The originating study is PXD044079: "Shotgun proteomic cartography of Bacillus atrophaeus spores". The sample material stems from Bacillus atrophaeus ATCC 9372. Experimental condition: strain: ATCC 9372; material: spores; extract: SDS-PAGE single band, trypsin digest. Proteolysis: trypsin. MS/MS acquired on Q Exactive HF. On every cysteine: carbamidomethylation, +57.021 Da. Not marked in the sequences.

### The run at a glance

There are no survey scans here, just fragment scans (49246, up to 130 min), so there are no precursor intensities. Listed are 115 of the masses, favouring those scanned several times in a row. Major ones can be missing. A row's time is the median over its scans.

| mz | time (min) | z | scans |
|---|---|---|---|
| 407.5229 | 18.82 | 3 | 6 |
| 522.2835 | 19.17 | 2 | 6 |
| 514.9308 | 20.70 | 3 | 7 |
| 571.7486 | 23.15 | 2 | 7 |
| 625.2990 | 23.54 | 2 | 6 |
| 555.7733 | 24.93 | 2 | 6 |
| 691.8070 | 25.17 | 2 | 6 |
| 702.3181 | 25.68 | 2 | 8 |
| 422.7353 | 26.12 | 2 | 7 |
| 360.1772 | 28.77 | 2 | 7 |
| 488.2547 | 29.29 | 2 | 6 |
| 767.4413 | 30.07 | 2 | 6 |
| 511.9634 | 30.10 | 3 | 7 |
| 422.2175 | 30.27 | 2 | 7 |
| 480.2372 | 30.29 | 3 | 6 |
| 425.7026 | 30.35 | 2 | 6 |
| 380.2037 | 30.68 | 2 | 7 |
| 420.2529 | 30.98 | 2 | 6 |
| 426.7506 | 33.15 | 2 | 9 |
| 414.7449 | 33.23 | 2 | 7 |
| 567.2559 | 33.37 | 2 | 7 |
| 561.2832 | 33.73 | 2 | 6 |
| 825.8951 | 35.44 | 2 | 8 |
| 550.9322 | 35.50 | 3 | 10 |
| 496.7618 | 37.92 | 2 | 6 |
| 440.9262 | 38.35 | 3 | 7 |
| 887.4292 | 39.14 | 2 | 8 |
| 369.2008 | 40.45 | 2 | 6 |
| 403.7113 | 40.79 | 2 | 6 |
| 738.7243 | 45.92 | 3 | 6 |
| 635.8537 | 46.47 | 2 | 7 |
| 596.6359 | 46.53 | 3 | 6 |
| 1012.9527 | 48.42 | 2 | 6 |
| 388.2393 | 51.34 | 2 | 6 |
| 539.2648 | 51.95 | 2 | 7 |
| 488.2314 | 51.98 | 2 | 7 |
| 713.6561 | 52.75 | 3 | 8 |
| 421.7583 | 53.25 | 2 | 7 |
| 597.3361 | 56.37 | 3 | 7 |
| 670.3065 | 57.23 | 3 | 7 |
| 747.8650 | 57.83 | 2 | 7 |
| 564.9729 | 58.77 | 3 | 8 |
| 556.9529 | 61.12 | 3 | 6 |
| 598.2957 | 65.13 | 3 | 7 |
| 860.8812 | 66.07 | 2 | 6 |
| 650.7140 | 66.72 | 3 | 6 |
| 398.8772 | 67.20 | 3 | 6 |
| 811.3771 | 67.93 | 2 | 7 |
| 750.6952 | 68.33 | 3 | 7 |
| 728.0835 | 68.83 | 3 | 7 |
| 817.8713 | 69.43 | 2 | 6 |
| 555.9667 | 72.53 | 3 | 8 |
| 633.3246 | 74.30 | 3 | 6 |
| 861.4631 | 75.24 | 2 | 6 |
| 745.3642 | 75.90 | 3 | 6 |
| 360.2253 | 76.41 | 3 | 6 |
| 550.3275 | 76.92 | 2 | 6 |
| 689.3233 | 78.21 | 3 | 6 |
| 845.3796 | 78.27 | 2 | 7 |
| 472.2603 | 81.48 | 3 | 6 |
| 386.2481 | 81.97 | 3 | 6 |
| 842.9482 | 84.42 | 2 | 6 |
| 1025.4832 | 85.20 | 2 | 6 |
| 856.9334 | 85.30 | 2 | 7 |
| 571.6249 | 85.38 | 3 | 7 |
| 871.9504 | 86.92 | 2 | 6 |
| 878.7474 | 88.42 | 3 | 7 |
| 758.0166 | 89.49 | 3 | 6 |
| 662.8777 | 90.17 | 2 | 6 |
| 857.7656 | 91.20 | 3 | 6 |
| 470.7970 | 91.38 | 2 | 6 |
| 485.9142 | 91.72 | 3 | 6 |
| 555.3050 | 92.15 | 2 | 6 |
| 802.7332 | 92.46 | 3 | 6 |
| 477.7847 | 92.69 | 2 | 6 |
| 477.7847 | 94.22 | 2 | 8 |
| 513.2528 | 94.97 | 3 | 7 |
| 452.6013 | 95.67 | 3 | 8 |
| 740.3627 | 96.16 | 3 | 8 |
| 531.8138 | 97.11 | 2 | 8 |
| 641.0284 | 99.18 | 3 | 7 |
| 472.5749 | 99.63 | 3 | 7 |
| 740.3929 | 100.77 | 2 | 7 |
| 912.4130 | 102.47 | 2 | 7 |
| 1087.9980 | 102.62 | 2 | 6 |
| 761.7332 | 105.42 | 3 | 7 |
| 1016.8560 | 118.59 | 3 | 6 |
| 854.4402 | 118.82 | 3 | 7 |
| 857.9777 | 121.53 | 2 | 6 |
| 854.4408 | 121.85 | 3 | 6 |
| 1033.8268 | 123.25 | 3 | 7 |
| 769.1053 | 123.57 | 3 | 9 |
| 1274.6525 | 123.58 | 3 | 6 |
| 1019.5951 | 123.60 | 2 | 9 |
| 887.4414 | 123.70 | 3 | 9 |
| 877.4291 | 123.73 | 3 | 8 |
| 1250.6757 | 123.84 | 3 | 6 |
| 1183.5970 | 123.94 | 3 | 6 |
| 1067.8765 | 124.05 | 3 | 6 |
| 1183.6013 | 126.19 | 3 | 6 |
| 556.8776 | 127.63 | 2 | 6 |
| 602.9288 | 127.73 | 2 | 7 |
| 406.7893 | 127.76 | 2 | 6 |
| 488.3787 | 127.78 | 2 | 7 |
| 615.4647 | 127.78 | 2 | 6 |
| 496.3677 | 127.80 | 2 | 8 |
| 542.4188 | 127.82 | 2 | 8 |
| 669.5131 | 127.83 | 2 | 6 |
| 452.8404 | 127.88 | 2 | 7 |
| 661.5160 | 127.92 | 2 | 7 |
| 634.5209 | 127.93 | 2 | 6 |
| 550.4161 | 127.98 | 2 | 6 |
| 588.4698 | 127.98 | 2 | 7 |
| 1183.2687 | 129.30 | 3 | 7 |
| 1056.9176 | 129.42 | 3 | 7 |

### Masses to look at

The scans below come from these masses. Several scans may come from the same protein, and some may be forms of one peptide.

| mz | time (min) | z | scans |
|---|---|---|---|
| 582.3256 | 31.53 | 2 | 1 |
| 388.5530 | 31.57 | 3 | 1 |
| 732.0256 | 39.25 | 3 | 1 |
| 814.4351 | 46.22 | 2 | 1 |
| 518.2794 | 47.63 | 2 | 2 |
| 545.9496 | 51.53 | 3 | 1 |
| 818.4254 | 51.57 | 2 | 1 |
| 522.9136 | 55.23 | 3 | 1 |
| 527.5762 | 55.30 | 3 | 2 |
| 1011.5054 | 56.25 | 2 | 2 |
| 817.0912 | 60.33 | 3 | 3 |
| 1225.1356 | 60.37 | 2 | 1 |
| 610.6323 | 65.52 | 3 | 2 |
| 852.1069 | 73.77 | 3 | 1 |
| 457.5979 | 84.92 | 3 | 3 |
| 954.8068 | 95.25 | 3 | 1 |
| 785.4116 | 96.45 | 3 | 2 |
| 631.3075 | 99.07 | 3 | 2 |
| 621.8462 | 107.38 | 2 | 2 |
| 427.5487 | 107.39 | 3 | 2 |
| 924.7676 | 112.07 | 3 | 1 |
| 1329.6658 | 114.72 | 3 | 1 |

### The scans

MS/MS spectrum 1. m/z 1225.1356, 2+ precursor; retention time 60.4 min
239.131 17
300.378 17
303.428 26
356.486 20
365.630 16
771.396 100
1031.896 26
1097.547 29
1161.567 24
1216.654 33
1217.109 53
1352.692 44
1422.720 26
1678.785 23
Top candidate: ASIRDLDQKPLDEKEYSSLNK
Probability: 60%
From: Spore membrane component (BATR1942_09340, A0ABM5LYI6), if the peptide is right
Matched peaks: 771.396 is b7, 1097.547 is y9, 1352.692 is b12, 1422.720 is y12

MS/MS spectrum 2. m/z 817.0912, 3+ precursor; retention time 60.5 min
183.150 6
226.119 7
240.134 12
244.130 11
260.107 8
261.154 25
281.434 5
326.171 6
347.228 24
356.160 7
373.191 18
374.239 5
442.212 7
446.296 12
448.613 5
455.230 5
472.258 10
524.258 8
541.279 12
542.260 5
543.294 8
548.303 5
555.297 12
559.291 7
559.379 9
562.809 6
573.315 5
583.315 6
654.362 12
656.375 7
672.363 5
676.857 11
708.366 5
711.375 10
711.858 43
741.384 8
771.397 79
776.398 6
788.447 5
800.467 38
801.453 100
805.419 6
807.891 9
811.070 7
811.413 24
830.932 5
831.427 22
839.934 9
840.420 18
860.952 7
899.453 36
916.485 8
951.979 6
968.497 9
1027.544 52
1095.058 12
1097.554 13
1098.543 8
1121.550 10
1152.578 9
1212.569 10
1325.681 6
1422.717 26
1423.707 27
Top candidate: ASIRDLDQKPLDEKEYSSLNK
Probability: 99%
From: Spore membrane component (BATR1942_09340, A0ABM5LYI6)
Matched peaks: 244.130 is y2-NH3, 261.154 is y2, 326.171 is int. PLD, 374.239 is y3, 543.294 is b5, 548.303 is y5, 562.809 is b10++, 656.375 is b6, 676.857 is b12++, 711.375 is y6, 711.858 is y12++, 741.384 is b13++, 771.397 is b7, 805.419 is b14++, 811.413 is precursor-NH3+++, 830.932 is y14-H2O++, 831.427 is y14-NH3++, 839.934 is y14++, 840.420 is y7, 860.952 is b15-H2O++, 899.453 is b8, 968.497 is y8, 1027.544 is b9, 1095.058 is b19++, 1097.554 is y9, 1212.569 is y10, 1325.681 is y11, 1422.717 is y12

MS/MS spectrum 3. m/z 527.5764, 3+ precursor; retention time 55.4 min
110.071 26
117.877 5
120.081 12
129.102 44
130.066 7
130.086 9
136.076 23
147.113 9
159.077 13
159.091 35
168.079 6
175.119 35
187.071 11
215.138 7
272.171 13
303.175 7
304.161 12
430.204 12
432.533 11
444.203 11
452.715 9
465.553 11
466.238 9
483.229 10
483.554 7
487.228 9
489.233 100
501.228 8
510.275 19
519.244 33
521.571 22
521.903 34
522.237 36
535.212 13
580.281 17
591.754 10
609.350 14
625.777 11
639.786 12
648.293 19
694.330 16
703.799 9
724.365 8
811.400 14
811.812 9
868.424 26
Top candidate: DAVLLHAENNYQR with a calcium ion in place of two protons (+37.947 Da) (unlocalised)
Probability: 90%
From: Spore membrane component (BATR1942_09340, A0ABM5LYI6)
Matched peaks: 110.071 is immonium H, 136.076 is immonium Y, 159.077 is a2, 175.119 is y1, 187.071 is b2, 303.175 is y2, 432.533 is y10+++, 444.203 is b8++, 465.553 is y11+++, 466.238 is y3, 489.233 is y12+++, 501.228 is b9++, 521.571 is precursor-H2O+++, 521.903 is precursor-NH3+++, 522.237 is precursor-NH3+++ 13C, 535.212 is y8++, 580.281 is y4, 591.754 is y9++, 639.786 is b11++, 648.293 is y10++, 694.330 is y5, 703.799 is b12++

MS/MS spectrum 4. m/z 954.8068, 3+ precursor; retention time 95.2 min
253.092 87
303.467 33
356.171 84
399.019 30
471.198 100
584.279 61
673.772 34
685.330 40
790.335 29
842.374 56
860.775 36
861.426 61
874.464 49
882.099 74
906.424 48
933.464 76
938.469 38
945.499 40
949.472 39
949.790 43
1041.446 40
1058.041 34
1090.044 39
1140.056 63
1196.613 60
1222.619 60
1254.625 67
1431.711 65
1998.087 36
Top candidate: AFHDLTYQVDQLHDKIGTTLAM(ox)NSK
Probability: 90%
From: Spore membrane component (BATR1942_09340, A0ABM5LYI6)
Matched peaks: 356.171 is b3, 471.198 is b4, 584.279 is b5, 685.330 is b6, 874.464 is y9-CH4SO, 882.099 is y23+++, 906.424 is b15++, 938.469 is y9, 1140.056 is y20++, 1196.613 is y21++, 1431.711 is b12

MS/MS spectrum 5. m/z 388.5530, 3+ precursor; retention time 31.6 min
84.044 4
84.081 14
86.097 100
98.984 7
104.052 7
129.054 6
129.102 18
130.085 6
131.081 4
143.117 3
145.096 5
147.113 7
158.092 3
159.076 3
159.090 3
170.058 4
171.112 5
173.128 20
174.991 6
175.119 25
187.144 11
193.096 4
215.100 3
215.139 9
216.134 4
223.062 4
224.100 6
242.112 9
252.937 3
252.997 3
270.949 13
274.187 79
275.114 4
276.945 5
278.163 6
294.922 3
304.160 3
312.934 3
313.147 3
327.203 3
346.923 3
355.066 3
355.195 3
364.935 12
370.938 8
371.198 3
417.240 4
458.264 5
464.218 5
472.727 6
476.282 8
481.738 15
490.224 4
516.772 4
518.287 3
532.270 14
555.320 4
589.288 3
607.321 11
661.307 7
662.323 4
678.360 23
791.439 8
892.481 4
Top candidate: IGTTLAMNSKK
Probability: 99%
From: Spore membrane component (BATR1942_09340, A0ABM5LYI6)
Matched peaks: 84.081 is immonium K-NH3, 86.097 is immonium L/I, 104.052 is immonium M, 129.102 is y1-H2O, 130.085 is y1-NH3, 143.117 is a2, 147.113 is y1, 171.112 is b2, 304.160 is y5++, 355.195 is b4-H2O, 458.264 is y4-H2O, 476.282 is y4, 516.772 is y10-H2O++, 607.321 is y5, 678.360 is y6, 791.439 is y7, 892.481 is y8

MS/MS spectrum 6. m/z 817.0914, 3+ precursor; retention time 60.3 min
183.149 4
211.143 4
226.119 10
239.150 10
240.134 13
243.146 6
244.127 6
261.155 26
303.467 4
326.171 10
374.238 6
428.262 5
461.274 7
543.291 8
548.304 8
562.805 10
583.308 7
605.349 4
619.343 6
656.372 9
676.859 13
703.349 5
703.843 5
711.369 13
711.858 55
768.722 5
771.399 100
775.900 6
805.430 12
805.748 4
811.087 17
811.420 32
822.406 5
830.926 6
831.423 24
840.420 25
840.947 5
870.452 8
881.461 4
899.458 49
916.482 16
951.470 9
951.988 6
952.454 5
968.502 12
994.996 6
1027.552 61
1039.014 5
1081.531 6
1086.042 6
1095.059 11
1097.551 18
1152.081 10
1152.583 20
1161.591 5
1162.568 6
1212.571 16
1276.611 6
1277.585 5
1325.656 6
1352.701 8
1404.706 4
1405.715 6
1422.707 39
Same precursor as scan 2 and at about the same time. Shared peaks include that scan's y5, y6, y8, y9, y10, y11, y12 and y12++.
Top candidate: ASIRDLDQKPLDEKEYSSLNK
Probability: 99%
From: Spore membrane component (BATR1942_09340, A0ABM5LYI6)
Matched peaks: 183.149 is int. PL-CO, 211.143 is int. PL, 243.146 is y2-H2O, 244.127 is y2-NH3, 261.155 is y2, 326.171 is int. PLD, 374.238 is y3, 428.262 is b4, 461.274 is y4, 543.291 is b5, 548.304 is y5, 562.805 is b10++, 583.308 is int. PLDEK, 619.343 is b11++, 656.372 is b6, 676.859 is b12++, 703.349 is y12-NH3++, 711.369 is y6, 711.858 is y12++, 771.399 is b7, 775.900 is y13++, 805.430 is b14++, 811.087 is precursor-H2O+++, 811.420 is precursor-NH3+++, 822.406 is y7-H2O, 830.926 is y14-H2O++, 831.423 is y14-NH3++, 899.458 is b8, 951.470 is b16++, 968.502 is y8, 994.996 is b17++, 1027.552 is b9, 1086.042 is b19-H2O++, 1095.059 is b19++, 1097.551 is y9, 1152.081 is b20++, 1152.583 is b20++ 13C, 1212.571 is y10, 1325.656 is y11, 1352.701 is b12, 1404.706 is y12-H2O, 1405.715 is y12-H2O 13C, 1422.707 is y12

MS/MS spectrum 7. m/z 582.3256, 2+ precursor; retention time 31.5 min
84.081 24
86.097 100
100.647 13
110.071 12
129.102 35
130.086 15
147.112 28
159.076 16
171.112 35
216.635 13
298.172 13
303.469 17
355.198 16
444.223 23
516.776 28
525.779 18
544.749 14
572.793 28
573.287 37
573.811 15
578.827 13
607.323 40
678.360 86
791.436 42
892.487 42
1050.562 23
Same neutral mass as scan 5, in a different charge state and at about the same time. Shared peaks include scan 5's b2, y1, y5, y6, y7 and y8.
Top candidate: IGTTLAMNSKK
Probability: 99%
From: Spore membrane component (BATR1942_09340, A0ABM5LYI6)
Matched peaks: 84.081 is immonium K-NH3, 86.097 is immonium L/I, 129.102 is y1-H2O, 130.086 is y1-NH3, 147.112 is y1, 159.076 is int. GT, 171.112 is b2, 355.198 is b4-H2O, 516.776 is y10-H2O++, 525.779 is y10++, 573.811 is precursor-NH3++, 607.323 is y5, 678.360 is y6, 791.436 is y7, 892.487 is y8, 1050.562 is y10

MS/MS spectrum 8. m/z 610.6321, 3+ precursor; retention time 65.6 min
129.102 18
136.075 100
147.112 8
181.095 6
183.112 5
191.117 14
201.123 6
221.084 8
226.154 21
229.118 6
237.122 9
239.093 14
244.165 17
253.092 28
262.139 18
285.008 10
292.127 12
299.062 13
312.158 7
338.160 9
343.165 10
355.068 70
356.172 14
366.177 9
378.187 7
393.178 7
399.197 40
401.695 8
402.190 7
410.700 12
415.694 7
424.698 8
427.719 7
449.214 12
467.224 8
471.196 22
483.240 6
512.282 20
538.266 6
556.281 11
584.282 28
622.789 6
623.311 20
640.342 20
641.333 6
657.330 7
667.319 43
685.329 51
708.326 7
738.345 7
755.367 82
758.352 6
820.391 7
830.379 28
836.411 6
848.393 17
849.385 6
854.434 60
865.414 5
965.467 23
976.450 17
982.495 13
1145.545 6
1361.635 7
Relative to scan 4, this peptide measures about 1032.52 Da lighter. Recurring here: that scan's b3, b4, b5 and b6.
Top candidate: AFHDLTYQVDQLHDK
Probability: 99%
From: Spore membrane component (BATR1942_09340, A0ABM5LYI6)
Matched peaks: 129.102 is y1-H2O, 136.075 is immonium Y, 147.112 is y1, 191.117 is a2, 201.123 is int. DL-CO, 229.118 is int. DL, 253.092 is int. HD, 262.139 is y2, 292.127 is int. YQ, 312.158 is y5-NH3++, 338.160 is b3-H2O, 343.165 is b6++, 356.172 is b3, 366.177 is int. HDL, 378.187 is y6++, 393.178 is int. TYQ, 399.197 is y3, 415.694 is b7-H2O++, 424.698 is b7++, 427.719 is y7++, 467.224 is int. HDLT, 471.196 is b4, 483.240 is y8-NH3++, 512.282 is y4, 538.266 is b9++, 584.282 is b5, 623.311 is y5-NH3, 640.342 is y5, 657.330 is a6, 667.319 is b6-H2O, 685.329 is b6, 738.345 is y6-NH3, 755.367 is y6, 830.379 is b7-H2O, 848.393 is b7, 854.434 is y7, 965.467 is y8-NH3, 976.450 is b8, 982.495 is y8, 1145.545 is y9

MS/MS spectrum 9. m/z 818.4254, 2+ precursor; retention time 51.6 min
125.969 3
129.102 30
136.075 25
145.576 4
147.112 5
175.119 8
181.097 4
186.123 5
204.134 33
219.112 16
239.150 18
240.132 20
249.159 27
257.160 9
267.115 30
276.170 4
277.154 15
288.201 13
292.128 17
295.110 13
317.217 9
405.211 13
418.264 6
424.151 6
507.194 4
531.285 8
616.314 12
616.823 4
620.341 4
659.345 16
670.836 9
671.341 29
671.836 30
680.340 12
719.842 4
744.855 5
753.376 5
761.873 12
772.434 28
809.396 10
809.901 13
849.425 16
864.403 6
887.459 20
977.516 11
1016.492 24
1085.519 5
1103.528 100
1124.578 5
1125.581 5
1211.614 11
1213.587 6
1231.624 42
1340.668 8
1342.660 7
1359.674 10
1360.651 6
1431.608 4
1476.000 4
Top candidate: LYQKSEDIQNELR
Probability: 90%
From: Spore membrane component (BATR1942_09340, A0ABM5LYI6)
Matched peaks: 136.075 is immonium Y, 175.119 is y1, 249.159 is a2, 257.160 is int. QK, 277.154 is b2, 288.201 is y2, 292.128 is int. YQ, 405.211 is b3, 531.285 is y4, 616.314 is y10++, 620.341 is b5, 659.345 is y5, 671.341 is y11-H2O++, 671.836 is y11-NH3++, 680.340 is y11++, 761.873 is y12++, 772.434 is y6, 809.901 is precursor-NH3++, 864.403 is b7, 887.459 is y7, 1016.492 is y8, 1085.519 is y9-H2O, 1103.528 is y9, 1231.624 is y10, 1342.660 is y11-NH3, 1359.674 is y11
Probably co-isolated: YMESFKSNTETIGK/2 at m/z 817.89, with 147.112 is y1, 204.134 is y2, 295.110 is b2, 317.217 is y3, 418.264 is y4, 424.151 is b3, 849.425 is y8, 977.516 is y9, 1211.614 is y11, 1340.668 is y12

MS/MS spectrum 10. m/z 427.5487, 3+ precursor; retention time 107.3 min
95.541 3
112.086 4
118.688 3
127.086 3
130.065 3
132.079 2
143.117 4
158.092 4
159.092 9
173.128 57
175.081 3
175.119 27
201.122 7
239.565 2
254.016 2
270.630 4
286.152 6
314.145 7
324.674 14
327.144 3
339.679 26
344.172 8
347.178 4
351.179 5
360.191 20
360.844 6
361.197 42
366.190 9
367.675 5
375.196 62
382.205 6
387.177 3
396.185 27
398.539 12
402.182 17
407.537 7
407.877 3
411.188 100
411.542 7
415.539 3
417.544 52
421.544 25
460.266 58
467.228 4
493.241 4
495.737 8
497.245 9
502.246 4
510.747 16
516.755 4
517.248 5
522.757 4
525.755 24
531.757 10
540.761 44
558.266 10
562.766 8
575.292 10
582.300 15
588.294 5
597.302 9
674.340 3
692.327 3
Top candidate: SLSPALVDVWR plus a calcium ion in place of two protons (+37.947 Da), site not determined
Probability: 90%
From: Spore membrane component (BATR1942_09340, A0ABM5LYI6)
Matched peaks: 112.086 is immonium R-NH3, 158.092 is y1-NH3, 159.092 is immonium W, 173.128 is a2, 175.119 is y1, 201.122 is b2, 344.172 is y2-NH3, 360.844 is y9+++, 361.197 is y2, 398.539 is y10+++, 421.544 is precursor-H2O+++, 460.266 is y3, 497.245 is y8++, 531.757 is y9-H2O++, 540.761 is y9++, 588.294 is y10-H2O++, 597.302 is y10++

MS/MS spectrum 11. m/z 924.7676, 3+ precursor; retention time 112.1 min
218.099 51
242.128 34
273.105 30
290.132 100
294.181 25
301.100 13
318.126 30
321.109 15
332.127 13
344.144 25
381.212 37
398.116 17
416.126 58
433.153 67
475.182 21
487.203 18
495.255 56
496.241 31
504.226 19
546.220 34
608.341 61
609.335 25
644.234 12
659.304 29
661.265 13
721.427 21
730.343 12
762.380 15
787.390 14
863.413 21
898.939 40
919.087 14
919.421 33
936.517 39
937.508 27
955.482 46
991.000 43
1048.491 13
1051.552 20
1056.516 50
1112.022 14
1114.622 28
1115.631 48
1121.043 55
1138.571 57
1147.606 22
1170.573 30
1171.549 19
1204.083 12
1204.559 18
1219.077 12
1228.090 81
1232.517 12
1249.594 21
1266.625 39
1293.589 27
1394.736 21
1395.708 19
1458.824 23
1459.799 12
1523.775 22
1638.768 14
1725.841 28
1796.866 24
Top candidate: WMDVEMALASDEKQSDNTIINSFK
Probability: 99%
From: Spore membrane component (BATR1942_09340, A0ABM5LYI6)
Matched peaks: 290.132 is a2, 294.181 is y2, 318.126 is b2, 332.127 is int. EMA, 344.144 is int. DVE, 381.212 is y3, 433.153 is b3, 475.182 is int. MDVE, 495.255 is y4, 608.341 is y5, 661.265 is b5, 721.427 is y6, 762.380 is y13++, 863.413 is y15++, 898.939 is y16++, 919.087 is precursor-NH3+++, 919.421 is precursor-NH3+++ 13C, 936.517 is y8, 955.482 is y17++, 991.000 is y18++, 1051.552 is y9, 1056.516 is y19++, 1112.022 is y20-H2O++, 1121.043 is y20++, 1138.571 is y10, 1170.573 is y21++, 1219.077 is y22-H2O++, 1228.090 is y22++, 1249.594 is y11-NH3, 1266.625 is y11, 1293.589 is y23++, 1394.736 is y12, 1523.775 is y13, 1638.768 is y14, 1725.841 is y15, 1796.866 is y16

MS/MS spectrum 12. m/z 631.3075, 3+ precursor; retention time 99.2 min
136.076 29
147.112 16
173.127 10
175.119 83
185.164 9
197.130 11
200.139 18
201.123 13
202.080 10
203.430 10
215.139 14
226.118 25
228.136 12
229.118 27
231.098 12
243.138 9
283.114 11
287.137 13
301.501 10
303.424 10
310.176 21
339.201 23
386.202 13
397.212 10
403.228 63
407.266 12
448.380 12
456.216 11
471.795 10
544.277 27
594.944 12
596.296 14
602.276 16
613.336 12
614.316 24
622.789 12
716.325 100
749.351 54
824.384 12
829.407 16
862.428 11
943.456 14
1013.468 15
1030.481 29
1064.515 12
Top candidate: NKTEEFLSNIGDFSYK
Probability: 99%
From: Spore membrane component (BATR1942_09340, A0ABM5LYI6)
Matched peaks: 136.076 is immonium Y, 147.112 is y1, 173.127 is int. LS-CO, 200.139 is int. NI-CO, 201.123 is int. LS, 202.080 is int. SN, 226.118 is b2-NH3, 228.136 is int. NI, 231.098 is int. TE, 310.176 is y2, 397.212 is y3, 456.216 is b4-NH3, 544.277 is y4, 602.276 is b5, 716.325 is y6, 749.351 is b6, 829.407 is y7, 862.428 is b7, 943.456 is y8, 1013.468 is y9-NH3, 1030.481 is y9

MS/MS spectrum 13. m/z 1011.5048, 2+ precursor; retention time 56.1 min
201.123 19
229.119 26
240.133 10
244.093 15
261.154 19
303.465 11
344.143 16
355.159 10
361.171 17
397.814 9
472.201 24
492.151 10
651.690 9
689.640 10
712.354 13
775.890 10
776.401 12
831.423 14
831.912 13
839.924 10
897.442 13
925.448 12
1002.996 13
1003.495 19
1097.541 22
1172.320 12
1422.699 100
Against scan 2, this peptide measures about 427.26 Da lighter. Recurring here: scan 2's y2, y9, y12 and y14++. Shifted by that mass: scan 2's b6 to 229.119 (b2 here), b7 to 344.143 (b3 here), b8 to 472.201 (b4 here).
Top candidate: DLDQKPLDEKEYSSLNK
Probability: 90%
From: Spore membrane component (BATR1942_09340, A0ABM5LYI6)
Matched peaks: 201.123 is a2, 229.119 is b2, 244.093 is int. DQ, 261.154 is y2, 344.143 is b3, 472.201 is b4, 775.890 is y13++, 831.423 is y14-NH3++, 839.924 is y14++, 897.442 is y15++, 925.448 is b8, 1002.996 is precursor-NH3++, 1003.495 is precursor-NH3++ 13C, 1097.541 is y9, 1422.699 is y12

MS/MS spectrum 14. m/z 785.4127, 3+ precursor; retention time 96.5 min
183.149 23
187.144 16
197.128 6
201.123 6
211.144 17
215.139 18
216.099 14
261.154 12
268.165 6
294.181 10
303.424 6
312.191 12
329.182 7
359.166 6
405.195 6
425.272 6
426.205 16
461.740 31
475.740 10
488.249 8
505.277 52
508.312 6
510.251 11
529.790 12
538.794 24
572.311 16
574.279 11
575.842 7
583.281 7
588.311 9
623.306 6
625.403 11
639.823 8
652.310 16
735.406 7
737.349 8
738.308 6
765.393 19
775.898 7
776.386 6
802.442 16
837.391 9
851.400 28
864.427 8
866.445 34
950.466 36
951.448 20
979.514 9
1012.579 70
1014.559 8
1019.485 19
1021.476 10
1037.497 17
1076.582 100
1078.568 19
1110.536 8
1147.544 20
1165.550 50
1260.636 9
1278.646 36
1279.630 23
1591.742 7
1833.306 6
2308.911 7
Top candidate: ITAEAHNNVSQLPLTLM(ox)PFNK
Probability: 99%
From: Spore membrane component (BATR1942_09340, A0ABM5LYI6)
Matched peaks: 183.149 is int. LP-CO, 187.144 is a2, 197.128 is b2-H2O, 211.144 is int. LP, 215.139 is b2, 216.099 is int. SQ, 261.154 is y2, 268.165 is b3-H2O, 294.181 is int. PLT-H2O, 312.191 is int. PLT, 329.182 is int. SQL, 425.272 is int. LPLT, 426.205 is b8++, 475.740 is b9++, 488.249 is y4-NH3, 505.277 is y4, 510.251 is b10-H2O++, 529.790 is y9-H2O++, 538.794 is y9++, 572.311 is int. PLTLM(ox), 574.279 is b11-H2O++, 583.281 is b11++, 588.311 is y5-CH4SO, 623.306 is b6, 639.823 is b12++, 652.310 is y5, 737.349 is b7, 765.393 is y6, 802.442 is y7-CH4SO, 851.400 is b8, 866.445 is y7, 950.466 is b9, 979.514 is y8, 1012.579 is y9-CH4SO, 1019.485 is b10-H2O, 1037.497 is b10, 1076.582 is y9, 1147.544 is b11-H2O, 1165.550 is b11, 1260.636 is b12-H2O, 1278.646 is b12

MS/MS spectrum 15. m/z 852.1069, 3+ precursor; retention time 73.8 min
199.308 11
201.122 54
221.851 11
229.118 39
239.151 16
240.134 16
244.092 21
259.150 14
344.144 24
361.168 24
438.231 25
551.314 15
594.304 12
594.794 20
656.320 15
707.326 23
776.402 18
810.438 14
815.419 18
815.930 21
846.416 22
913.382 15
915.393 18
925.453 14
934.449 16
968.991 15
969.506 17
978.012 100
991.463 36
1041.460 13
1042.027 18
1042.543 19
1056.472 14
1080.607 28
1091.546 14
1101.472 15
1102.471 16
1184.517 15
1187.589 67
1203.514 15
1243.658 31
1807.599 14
Relative to scan 13, the neutral mass is about 532.30 Da heavier. Recurring here: scan 13's b2, b3 and b8.
Top candidate: DLDQKPLDEKEYSSLNKLYQK
Probability: 90%
From: Spore membrane component (BATR1942_09340, A0ABM5LYI6)
Matched peaks: 201.122 is a2, 229.118 is b2, 244.092 is int. DQ, 344.144 is b3, 438.231 is y3, 551.314 is y4, 656.320 is b11++, 810.438 is b7, 815.419 is y13++, 846.416 is precursor-NH3+++, 925.453 is b8, 968.991 is y16-H2O++, 969.506 is y16-NH3++, 978.012 is y16++, 1080.607 is y9, 1243.658 is y10

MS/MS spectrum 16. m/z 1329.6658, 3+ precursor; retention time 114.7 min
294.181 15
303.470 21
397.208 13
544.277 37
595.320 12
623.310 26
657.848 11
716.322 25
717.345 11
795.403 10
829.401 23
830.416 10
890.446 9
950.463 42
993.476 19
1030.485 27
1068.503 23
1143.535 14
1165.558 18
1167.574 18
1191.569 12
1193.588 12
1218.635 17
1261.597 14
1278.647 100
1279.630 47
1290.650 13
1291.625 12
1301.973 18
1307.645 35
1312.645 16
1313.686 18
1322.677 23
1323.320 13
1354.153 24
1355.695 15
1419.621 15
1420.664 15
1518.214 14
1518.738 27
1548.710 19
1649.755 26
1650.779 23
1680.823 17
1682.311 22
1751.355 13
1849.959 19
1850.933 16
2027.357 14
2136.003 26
Top candidate: ITAEAHNNVSQLPLTLM(ox)PFNKTEEFLSNIGDFSYK via the M+2 peak
Probability: 90%
From: Spore membrane component (BATR1942_09340, A0ABM5LYI6)
Matched peaks: 397.208 is y3, 544.277 is y4, 595.320 is a6, 623.310 is b6, 716.322 is y6, 795.403 is b15++, 829.401 is y7, 950.463 is b9, 1030.485 is y9, 1068.503 is y18++, 1165.558 is b11, 1261.597 is b12-NH3, 1278.647 is b12, 1290.650 is y11, 1323.320 is precursor-NH3+++, 1354.153 is y23++, 1548.710 is y13, 1649.755 is y14, 1849.959 is b17, 2136.003 is y18

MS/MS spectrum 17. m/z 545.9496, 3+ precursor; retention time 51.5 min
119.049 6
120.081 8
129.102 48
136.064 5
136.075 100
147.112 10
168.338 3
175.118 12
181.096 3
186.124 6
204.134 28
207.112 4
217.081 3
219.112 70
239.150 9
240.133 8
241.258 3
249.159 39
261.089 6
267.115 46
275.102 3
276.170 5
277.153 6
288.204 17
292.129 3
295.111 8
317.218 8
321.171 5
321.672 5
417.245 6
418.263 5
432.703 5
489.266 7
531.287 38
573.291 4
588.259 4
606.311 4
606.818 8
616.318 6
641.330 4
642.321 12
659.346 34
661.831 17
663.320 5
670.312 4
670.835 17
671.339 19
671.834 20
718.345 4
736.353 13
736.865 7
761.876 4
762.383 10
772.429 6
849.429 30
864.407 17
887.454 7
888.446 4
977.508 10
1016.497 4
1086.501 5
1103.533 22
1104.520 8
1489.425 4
The same neutral mass as scan 9, at another charge and at about the same time. The peaks in common include scan 9's y4, y5, y6, y7, y8, y9, y10++ and y12++.
Top candidate: LYQKSEDIQNELR
Probability: 99%
From: Spore membrane component (BATR1942_09340, A0ABM5LYI6)
Matched peaks: 136.075 is immonium Y, 175.118 is y1, 217.081 is int. SE, 249.159 is a2, 277.153 is b2, 288.204 is y2, 292.129 is int. YQ, 321.171 is y5-H2O++, 417.245 is y3, 432.703 is b7++, 531.287 is y4, 616.318 is y10++, 641.330 is y5-H2O, 642.321 is y5-NH3, 659.346 is y5, 671.339 is y11-H2O++, 671.834 is y11-NH3++, 761.876 is y12++, 772.429 is y6, 864.407 is b7, 887.454 is y7, 1016.497 is y8, 1086.501 is y9-NH3, 1103.533 is y9

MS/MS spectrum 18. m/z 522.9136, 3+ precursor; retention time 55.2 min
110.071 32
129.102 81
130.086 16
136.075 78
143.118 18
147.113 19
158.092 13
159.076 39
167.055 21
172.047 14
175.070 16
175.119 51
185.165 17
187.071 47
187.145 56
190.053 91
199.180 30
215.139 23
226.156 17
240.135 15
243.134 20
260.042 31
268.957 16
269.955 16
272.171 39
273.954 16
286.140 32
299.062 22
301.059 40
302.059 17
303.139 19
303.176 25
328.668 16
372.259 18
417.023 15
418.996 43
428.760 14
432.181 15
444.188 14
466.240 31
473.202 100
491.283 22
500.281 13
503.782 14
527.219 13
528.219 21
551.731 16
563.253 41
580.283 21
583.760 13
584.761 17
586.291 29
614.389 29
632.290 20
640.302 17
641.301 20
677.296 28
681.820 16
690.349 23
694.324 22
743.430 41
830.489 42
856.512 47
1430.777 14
Compared with scan 3, this peptide measures about 13.99 Da lighter. Shared peaks include scan 3's b2, y1, y2, y3, y4 and y5. Shifted by that mass, divided by the ion's charge: scan 3's y8++ to 528.219, y9++ to 584.761, y10++ to 641.301.
Top candidate: DAVLLHAENNYQR with an aluminium ion in place of three protons (+23.958 Da); the site is not settled
Probability: 90%
From: Spore membrane component (BATR1942_09340, A0ABM5LYI6)
Matched peaks: 110.071 is immonium H, 136.075 is immonium Y, 158.092 is y1-NH3, 159.076 is a2, 175.119 is y1, 187.071 is b2, 286.140 is b3, 303.176 is y2, 466.240 is y3, 528.219 is y8++, 563.253 is y4-NH3, 580.283 is y4, 584.761 is y9++, 632.290 is y10-H2O++, 641.301 is y10++, 677.296 is y5-NH3, 681.820 is y11-H2O++, 694.324 is y5

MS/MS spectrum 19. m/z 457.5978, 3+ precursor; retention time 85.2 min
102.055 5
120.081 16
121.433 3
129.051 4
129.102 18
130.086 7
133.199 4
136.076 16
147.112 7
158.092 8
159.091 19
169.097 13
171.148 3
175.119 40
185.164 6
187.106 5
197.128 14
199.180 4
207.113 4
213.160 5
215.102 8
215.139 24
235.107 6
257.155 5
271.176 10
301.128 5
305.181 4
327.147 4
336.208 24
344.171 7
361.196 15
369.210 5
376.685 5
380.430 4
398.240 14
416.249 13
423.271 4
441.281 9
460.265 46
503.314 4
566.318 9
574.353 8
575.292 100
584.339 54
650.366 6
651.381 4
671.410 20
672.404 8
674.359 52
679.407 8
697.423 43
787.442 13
Against scan 10, this peptide measures about 90.15 Da heavier. Recurring here: scan 10's y1, y2 and y3.
Top candidate: KSLSPALVDVWR
Probability: 99%
From: Spore membrane component (BATR1942_09340, A0ABM5LYI6)
Matched peaks: 158.092 is y1-NH3, 159.091 is immonium W, 169.097 is int. PA, 175.119 is y1, 185.164 is int. LV-CO, 187.106 is int. VD-CO, 213.160 is int. LV, 215.102 is int. VD, 257.155 is b5++, 344.171 is y2-NH3, 361.196 is y2, 369.210 is int. LSPA, 398.240 is b4-H2O, 416.249 is b4, 460.265 is y3, 575.292 is y4, 584.339 is b6, 674.359 is y5, 679.407 is b7-H2O, 697.423 is b7, 787.442 is y6

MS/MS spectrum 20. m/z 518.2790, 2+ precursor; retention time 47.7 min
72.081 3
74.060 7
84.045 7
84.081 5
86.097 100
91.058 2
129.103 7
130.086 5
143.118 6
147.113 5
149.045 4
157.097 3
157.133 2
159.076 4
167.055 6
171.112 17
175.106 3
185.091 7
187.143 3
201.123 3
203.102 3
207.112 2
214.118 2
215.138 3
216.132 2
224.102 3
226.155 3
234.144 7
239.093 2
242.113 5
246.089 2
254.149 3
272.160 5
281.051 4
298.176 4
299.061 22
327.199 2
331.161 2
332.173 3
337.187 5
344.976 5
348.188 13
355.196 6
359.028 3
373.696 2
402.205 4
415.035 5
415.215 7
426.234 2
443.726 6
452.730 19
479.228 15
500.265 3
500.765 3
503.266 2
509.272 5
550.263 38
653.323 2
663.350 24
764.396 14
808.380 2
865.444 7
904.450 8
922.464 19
Relative to scan 7, the neutral mass is about 128.09 Da lighter. Recurring here: that scan's b2 and y1. Shifted by that mass: scan 7's y5 to 479.228 (y4 here), y6 to 550.263 (y5 here), y7 to 663.350 (y6 here), y8 to 764.396 (y7 here), y10 to 922.464 (y9 here).
Top candidate: IGTTLAMNSK
Probability: 99%
From: Spore membrane component (BATR1942_09340, A0ABM5LYI6)
Matched peaks: 74.060 is immonium T, 84.081 is immonium K-NH3, 86.097 is immonium L/I, 129.103 is y1-H2O, 130.086 is y1-NH3, 143.118 is a2, 147.113 is y1, 159.076 is int. GT, 171.112 is b2, 175.106 is int. TT-CO, 185.091 is int. TT-H2O, 187.143 is int. TL-CO, 203.102 is int. TT, 215.138 is int. TL, 216.132 is y2-H2O, 234.144 is y2, 246.089 is int. MN, 254.149 is b3-H2O, 272.160 is b3, 331.161 is y3-NH3, 348.188 is y3, 355.196 is b4-H2O, 373.696 is y7-H2O++, 452.730 is y9-H2O++, 479.228 is y4, 509.272 is precursor-H2O++, 550.263 is y5, 663.350 is y6, 764.396 is y7, 865.444 is y8, 904.450 is y9-H2O, 922.464 is y9

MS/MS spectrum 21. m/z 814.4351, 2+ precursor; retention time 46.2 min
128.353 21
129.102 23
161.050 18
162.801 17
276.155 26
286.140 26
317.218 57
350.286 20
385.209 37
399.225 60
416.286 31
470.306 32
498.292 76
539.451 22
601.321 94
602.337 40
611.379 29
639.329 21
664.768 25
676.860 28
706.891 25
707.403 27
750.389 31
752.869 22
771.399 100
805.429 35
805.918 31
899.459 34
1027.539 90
Compared with scan 2, this peptide measures about 821.40 Da lighter. Shared peaks include that scan's b7, b8 and b12++. Moved by the same mass: that scan's y9 to 276.155 (y2 here), y12 to 601.321 (y5 here).
Top candidate: ASIRDLDQKPLDEK
Probability: 90%
From: Spore membrane component (BATR1942_09340, A0ABM5LYI6)
Matched peaks: 129.102 is y1-H2O, 276.155 is y2, 601.321 is y5, 676.860 is b12++, 771.399 is b7, 805.429 is precursor-H2O++, 805.918 is precursor-NH3++, 899.459 is b8

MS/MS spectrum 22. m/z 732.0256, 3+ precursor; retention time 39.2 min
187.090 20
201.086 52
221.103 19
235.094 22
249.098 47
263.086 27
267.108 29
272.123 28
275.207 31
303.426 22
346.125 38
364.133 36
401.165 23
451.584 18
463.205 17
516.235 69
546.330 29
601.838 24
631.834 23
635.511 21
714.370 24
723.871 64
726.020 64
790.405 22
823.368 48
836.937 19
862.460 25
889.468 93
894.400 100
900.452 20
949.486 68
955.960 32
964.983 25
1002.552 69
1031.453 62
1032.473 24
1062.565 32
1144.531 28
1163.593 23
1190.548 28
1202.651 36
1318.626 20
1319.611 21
Top candidate: EHQEKDAVLLHAENNYQR
Probability: 90%
From: Spore membrane component (BATR1942_09340, A0ABM5LYI6)
Matched peaks: 249.098 is b2-H2O, 267.108 is b2, 516.235 is y8++, 714.370 is y12++, 726.020 is precursor-H2O+++, 823.368 is y6, 894.400 is y7, 900.452 is y15++, 955.960 is y16-NH3++, 1031.453 is y8, 1144.531 is y9, 1163.593 is b10
Probably co-isolated: MMTVIVEDRDKK/2 at m/z 732.88, with 263.086 is b2, 275.207 is y2, 364.133 is b3, 463.205 is b4, 546.330 is y4, 790.405 is y6, 889.468 is y7, 1002.552 is y8, 1190.548 is b10

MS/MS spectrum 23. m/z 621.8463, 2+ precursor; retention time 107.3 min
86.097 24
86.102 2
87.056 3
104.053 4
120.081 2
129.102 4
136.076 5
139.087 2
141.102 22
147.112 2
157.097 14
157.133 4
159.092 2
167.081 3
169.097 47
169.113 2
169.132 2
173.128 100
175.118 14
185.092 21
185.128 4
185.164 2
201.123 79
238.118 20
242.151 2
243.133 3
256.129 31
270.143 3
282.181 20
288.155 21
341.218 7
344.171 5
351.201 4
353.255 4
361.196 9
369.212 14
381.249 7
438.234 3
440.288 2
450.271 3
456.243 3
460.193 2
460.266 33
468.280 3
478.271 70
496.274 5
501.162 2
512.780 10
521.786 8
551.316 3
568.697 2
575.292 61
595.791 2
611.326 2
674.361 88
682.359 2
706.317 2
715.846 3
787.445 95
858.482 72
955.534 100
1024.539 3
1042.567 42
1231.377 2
Compared with scan 10, the neutral mass is about 37.95 Da lighter. Shared peaks include that scan's b2, y1, y2 and y3. Shifted by that mass, divided by the ion's charge: scan 10's y8++ to 478.271, y9++ to 521.786.
Top candidate: SLSPALVDVWR
Probability: 99%
From: Spore membrane component (BATR1942_09340, A0ABM5LYI6)
Matched peaks: 86.097 is immonium L/I, 141.102 is int. PA-CO, 157.097 is int. SP-CO, 157.133 is int. AL-CO, 159.092 is immonium W, 167.081 is int. SP-H2O, 169.097 is int. PA, 173.128 is a2, 175.118 is y1, 185.092 is int. SP, 185.128 is int. AL, 201.123 is b2, 238.118 is int. SPA-H2O, 256.129 is int. SPA, 270.143 is b3-H2O, 282.181 is int. PAL, 288.155 is b3, 344.171 is y2-NH3, 361.196 is y2, 369.212 is int. LSPA, 381.249 is int. PALV, 438.234 is b5-H2O, 456.243 is b5, 460.266 is y3, 478.271 is y8++, 496.274 is int. PALVD, 512.780 is y9-H2O++, 521.786 is y9++, 551.316 is b6-H2O, 575.292 is y4, 674.361 is y5, 787.445 is y6, 858.482 is y7, 955.534 is y8, 1042.567 is y9

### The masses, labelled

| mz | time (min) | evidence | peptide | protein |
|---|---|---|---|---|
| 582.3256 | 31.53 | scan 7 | IGTTLAMNSKK | Spore membrane component (A0ABM5LYI6) |
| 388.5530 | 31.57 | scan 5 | IGTTLAMNSKK | Spore membrane component (A0ABM5LYI6) |
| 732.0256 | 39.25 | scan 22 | EHQEKDAVLLHAENNYQR | Spore membrane component (A0ABM5LYI6) |
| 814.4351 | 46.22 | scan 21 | ASIRDLDQKPLDEK | Spore membrane component (A0ABM5LYI6) |
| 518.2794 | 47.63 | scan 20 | IGTTLAMNSK | Spore membrane component (A0ABM5LYI6) |
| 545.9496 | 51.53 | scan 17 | LYQKSEDIQNELR | Spore membrane component (A0ABM5LYI6) |
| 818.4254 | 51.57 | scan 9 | LYQKSEDIQNELR | Spore membrane component (A0ABM5LYI6) |
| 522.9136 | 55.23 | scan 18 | DAVLLHAENNYQR + an aluminium ion in place of three protons (+23.958 Da) (site open) | Spore membrane component (A0ABM5LYI6) |
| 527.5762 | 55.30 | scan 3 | DAVLLHAENNYQR with a calcium ion in place of two protons (+37.947 Da); the site is not settled | Spore membrane component (A0ABM5LYI6) |
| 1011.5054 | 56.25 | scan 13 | DLDQKPLDEKEYSSLNK | Spore membrane component (A0ABM5LYI6) |
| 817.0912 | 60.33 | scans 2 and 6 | ASIRDLDQKPLDEKEYSSLNK | Spore membrane component (A0ABM5LYI6) |
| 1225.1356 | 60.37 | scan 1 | ASIRDLDQKPLDEKEYSSLNK (uncertain) | Spore membrane component (A0ABM5LYI6), if the peptide is right |
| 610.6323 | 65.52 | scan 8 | AFHDLTYQVDQLHDK | Spore membrane component (A0ABM5LYI6) |
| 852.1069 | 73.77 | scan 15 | DLDQKPLDEKEYSSLNKLYQK | Spore membrane component (A0ABM5LYI6) |
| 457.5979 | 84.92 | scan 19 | KSLSPALVDVWR | Spore membrane component (A0ABM5LYI6) |
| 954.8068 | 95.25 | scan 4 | AFHDLTYQVDQLHDKIGTTLAM(ox)NSK | Spore membrane component (A0ABM5LYI6) |
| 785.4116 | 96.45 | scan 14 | ITAEAHNNVSQLPLTLM(ox)PFNK | Spore membrane component (A0ABM5LYI6) |
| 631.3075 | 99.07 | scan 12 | NKTEEFLSNIGDFSYK | Spore membrane component (A0ABM5LYI6) |
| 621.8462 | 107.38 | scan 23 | SLSPALVDVWR | Spore membrane component (A0ABM5LYI6) |
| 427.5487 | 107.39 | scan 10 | SLSPALVDVWR plus a calcium ion in place of two protons (+37.947 Da), site not determined | Spore membrane component (A0ABM5LYI6) |
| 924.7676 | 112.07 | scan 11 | WMDVEMALASDEKQSDNTIINSFK | Spore membrane component (A0ABM5LYI6) |
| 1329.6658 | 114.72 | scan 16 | ITAEAHNNVSQLPLTLM(ox)PFNKTEEFLSNIGDFSYK via the M+2 peak | Spore membrane component (A0ABM5LYI6) |

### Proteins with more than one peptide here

- Scans 2, 3, 4, 5, 6, 7, 8, 9, 10, 11, 12, 13, 14, 15, 16, 17, 18, 19, 20, 21, 22 and 23: 17 peptides of Spore membrane component (BATR1942_09340, A0ABM5LYI6). These scans cover residues 24-147 and 160-183 of its 449 residues. Scan 1 may belong here too.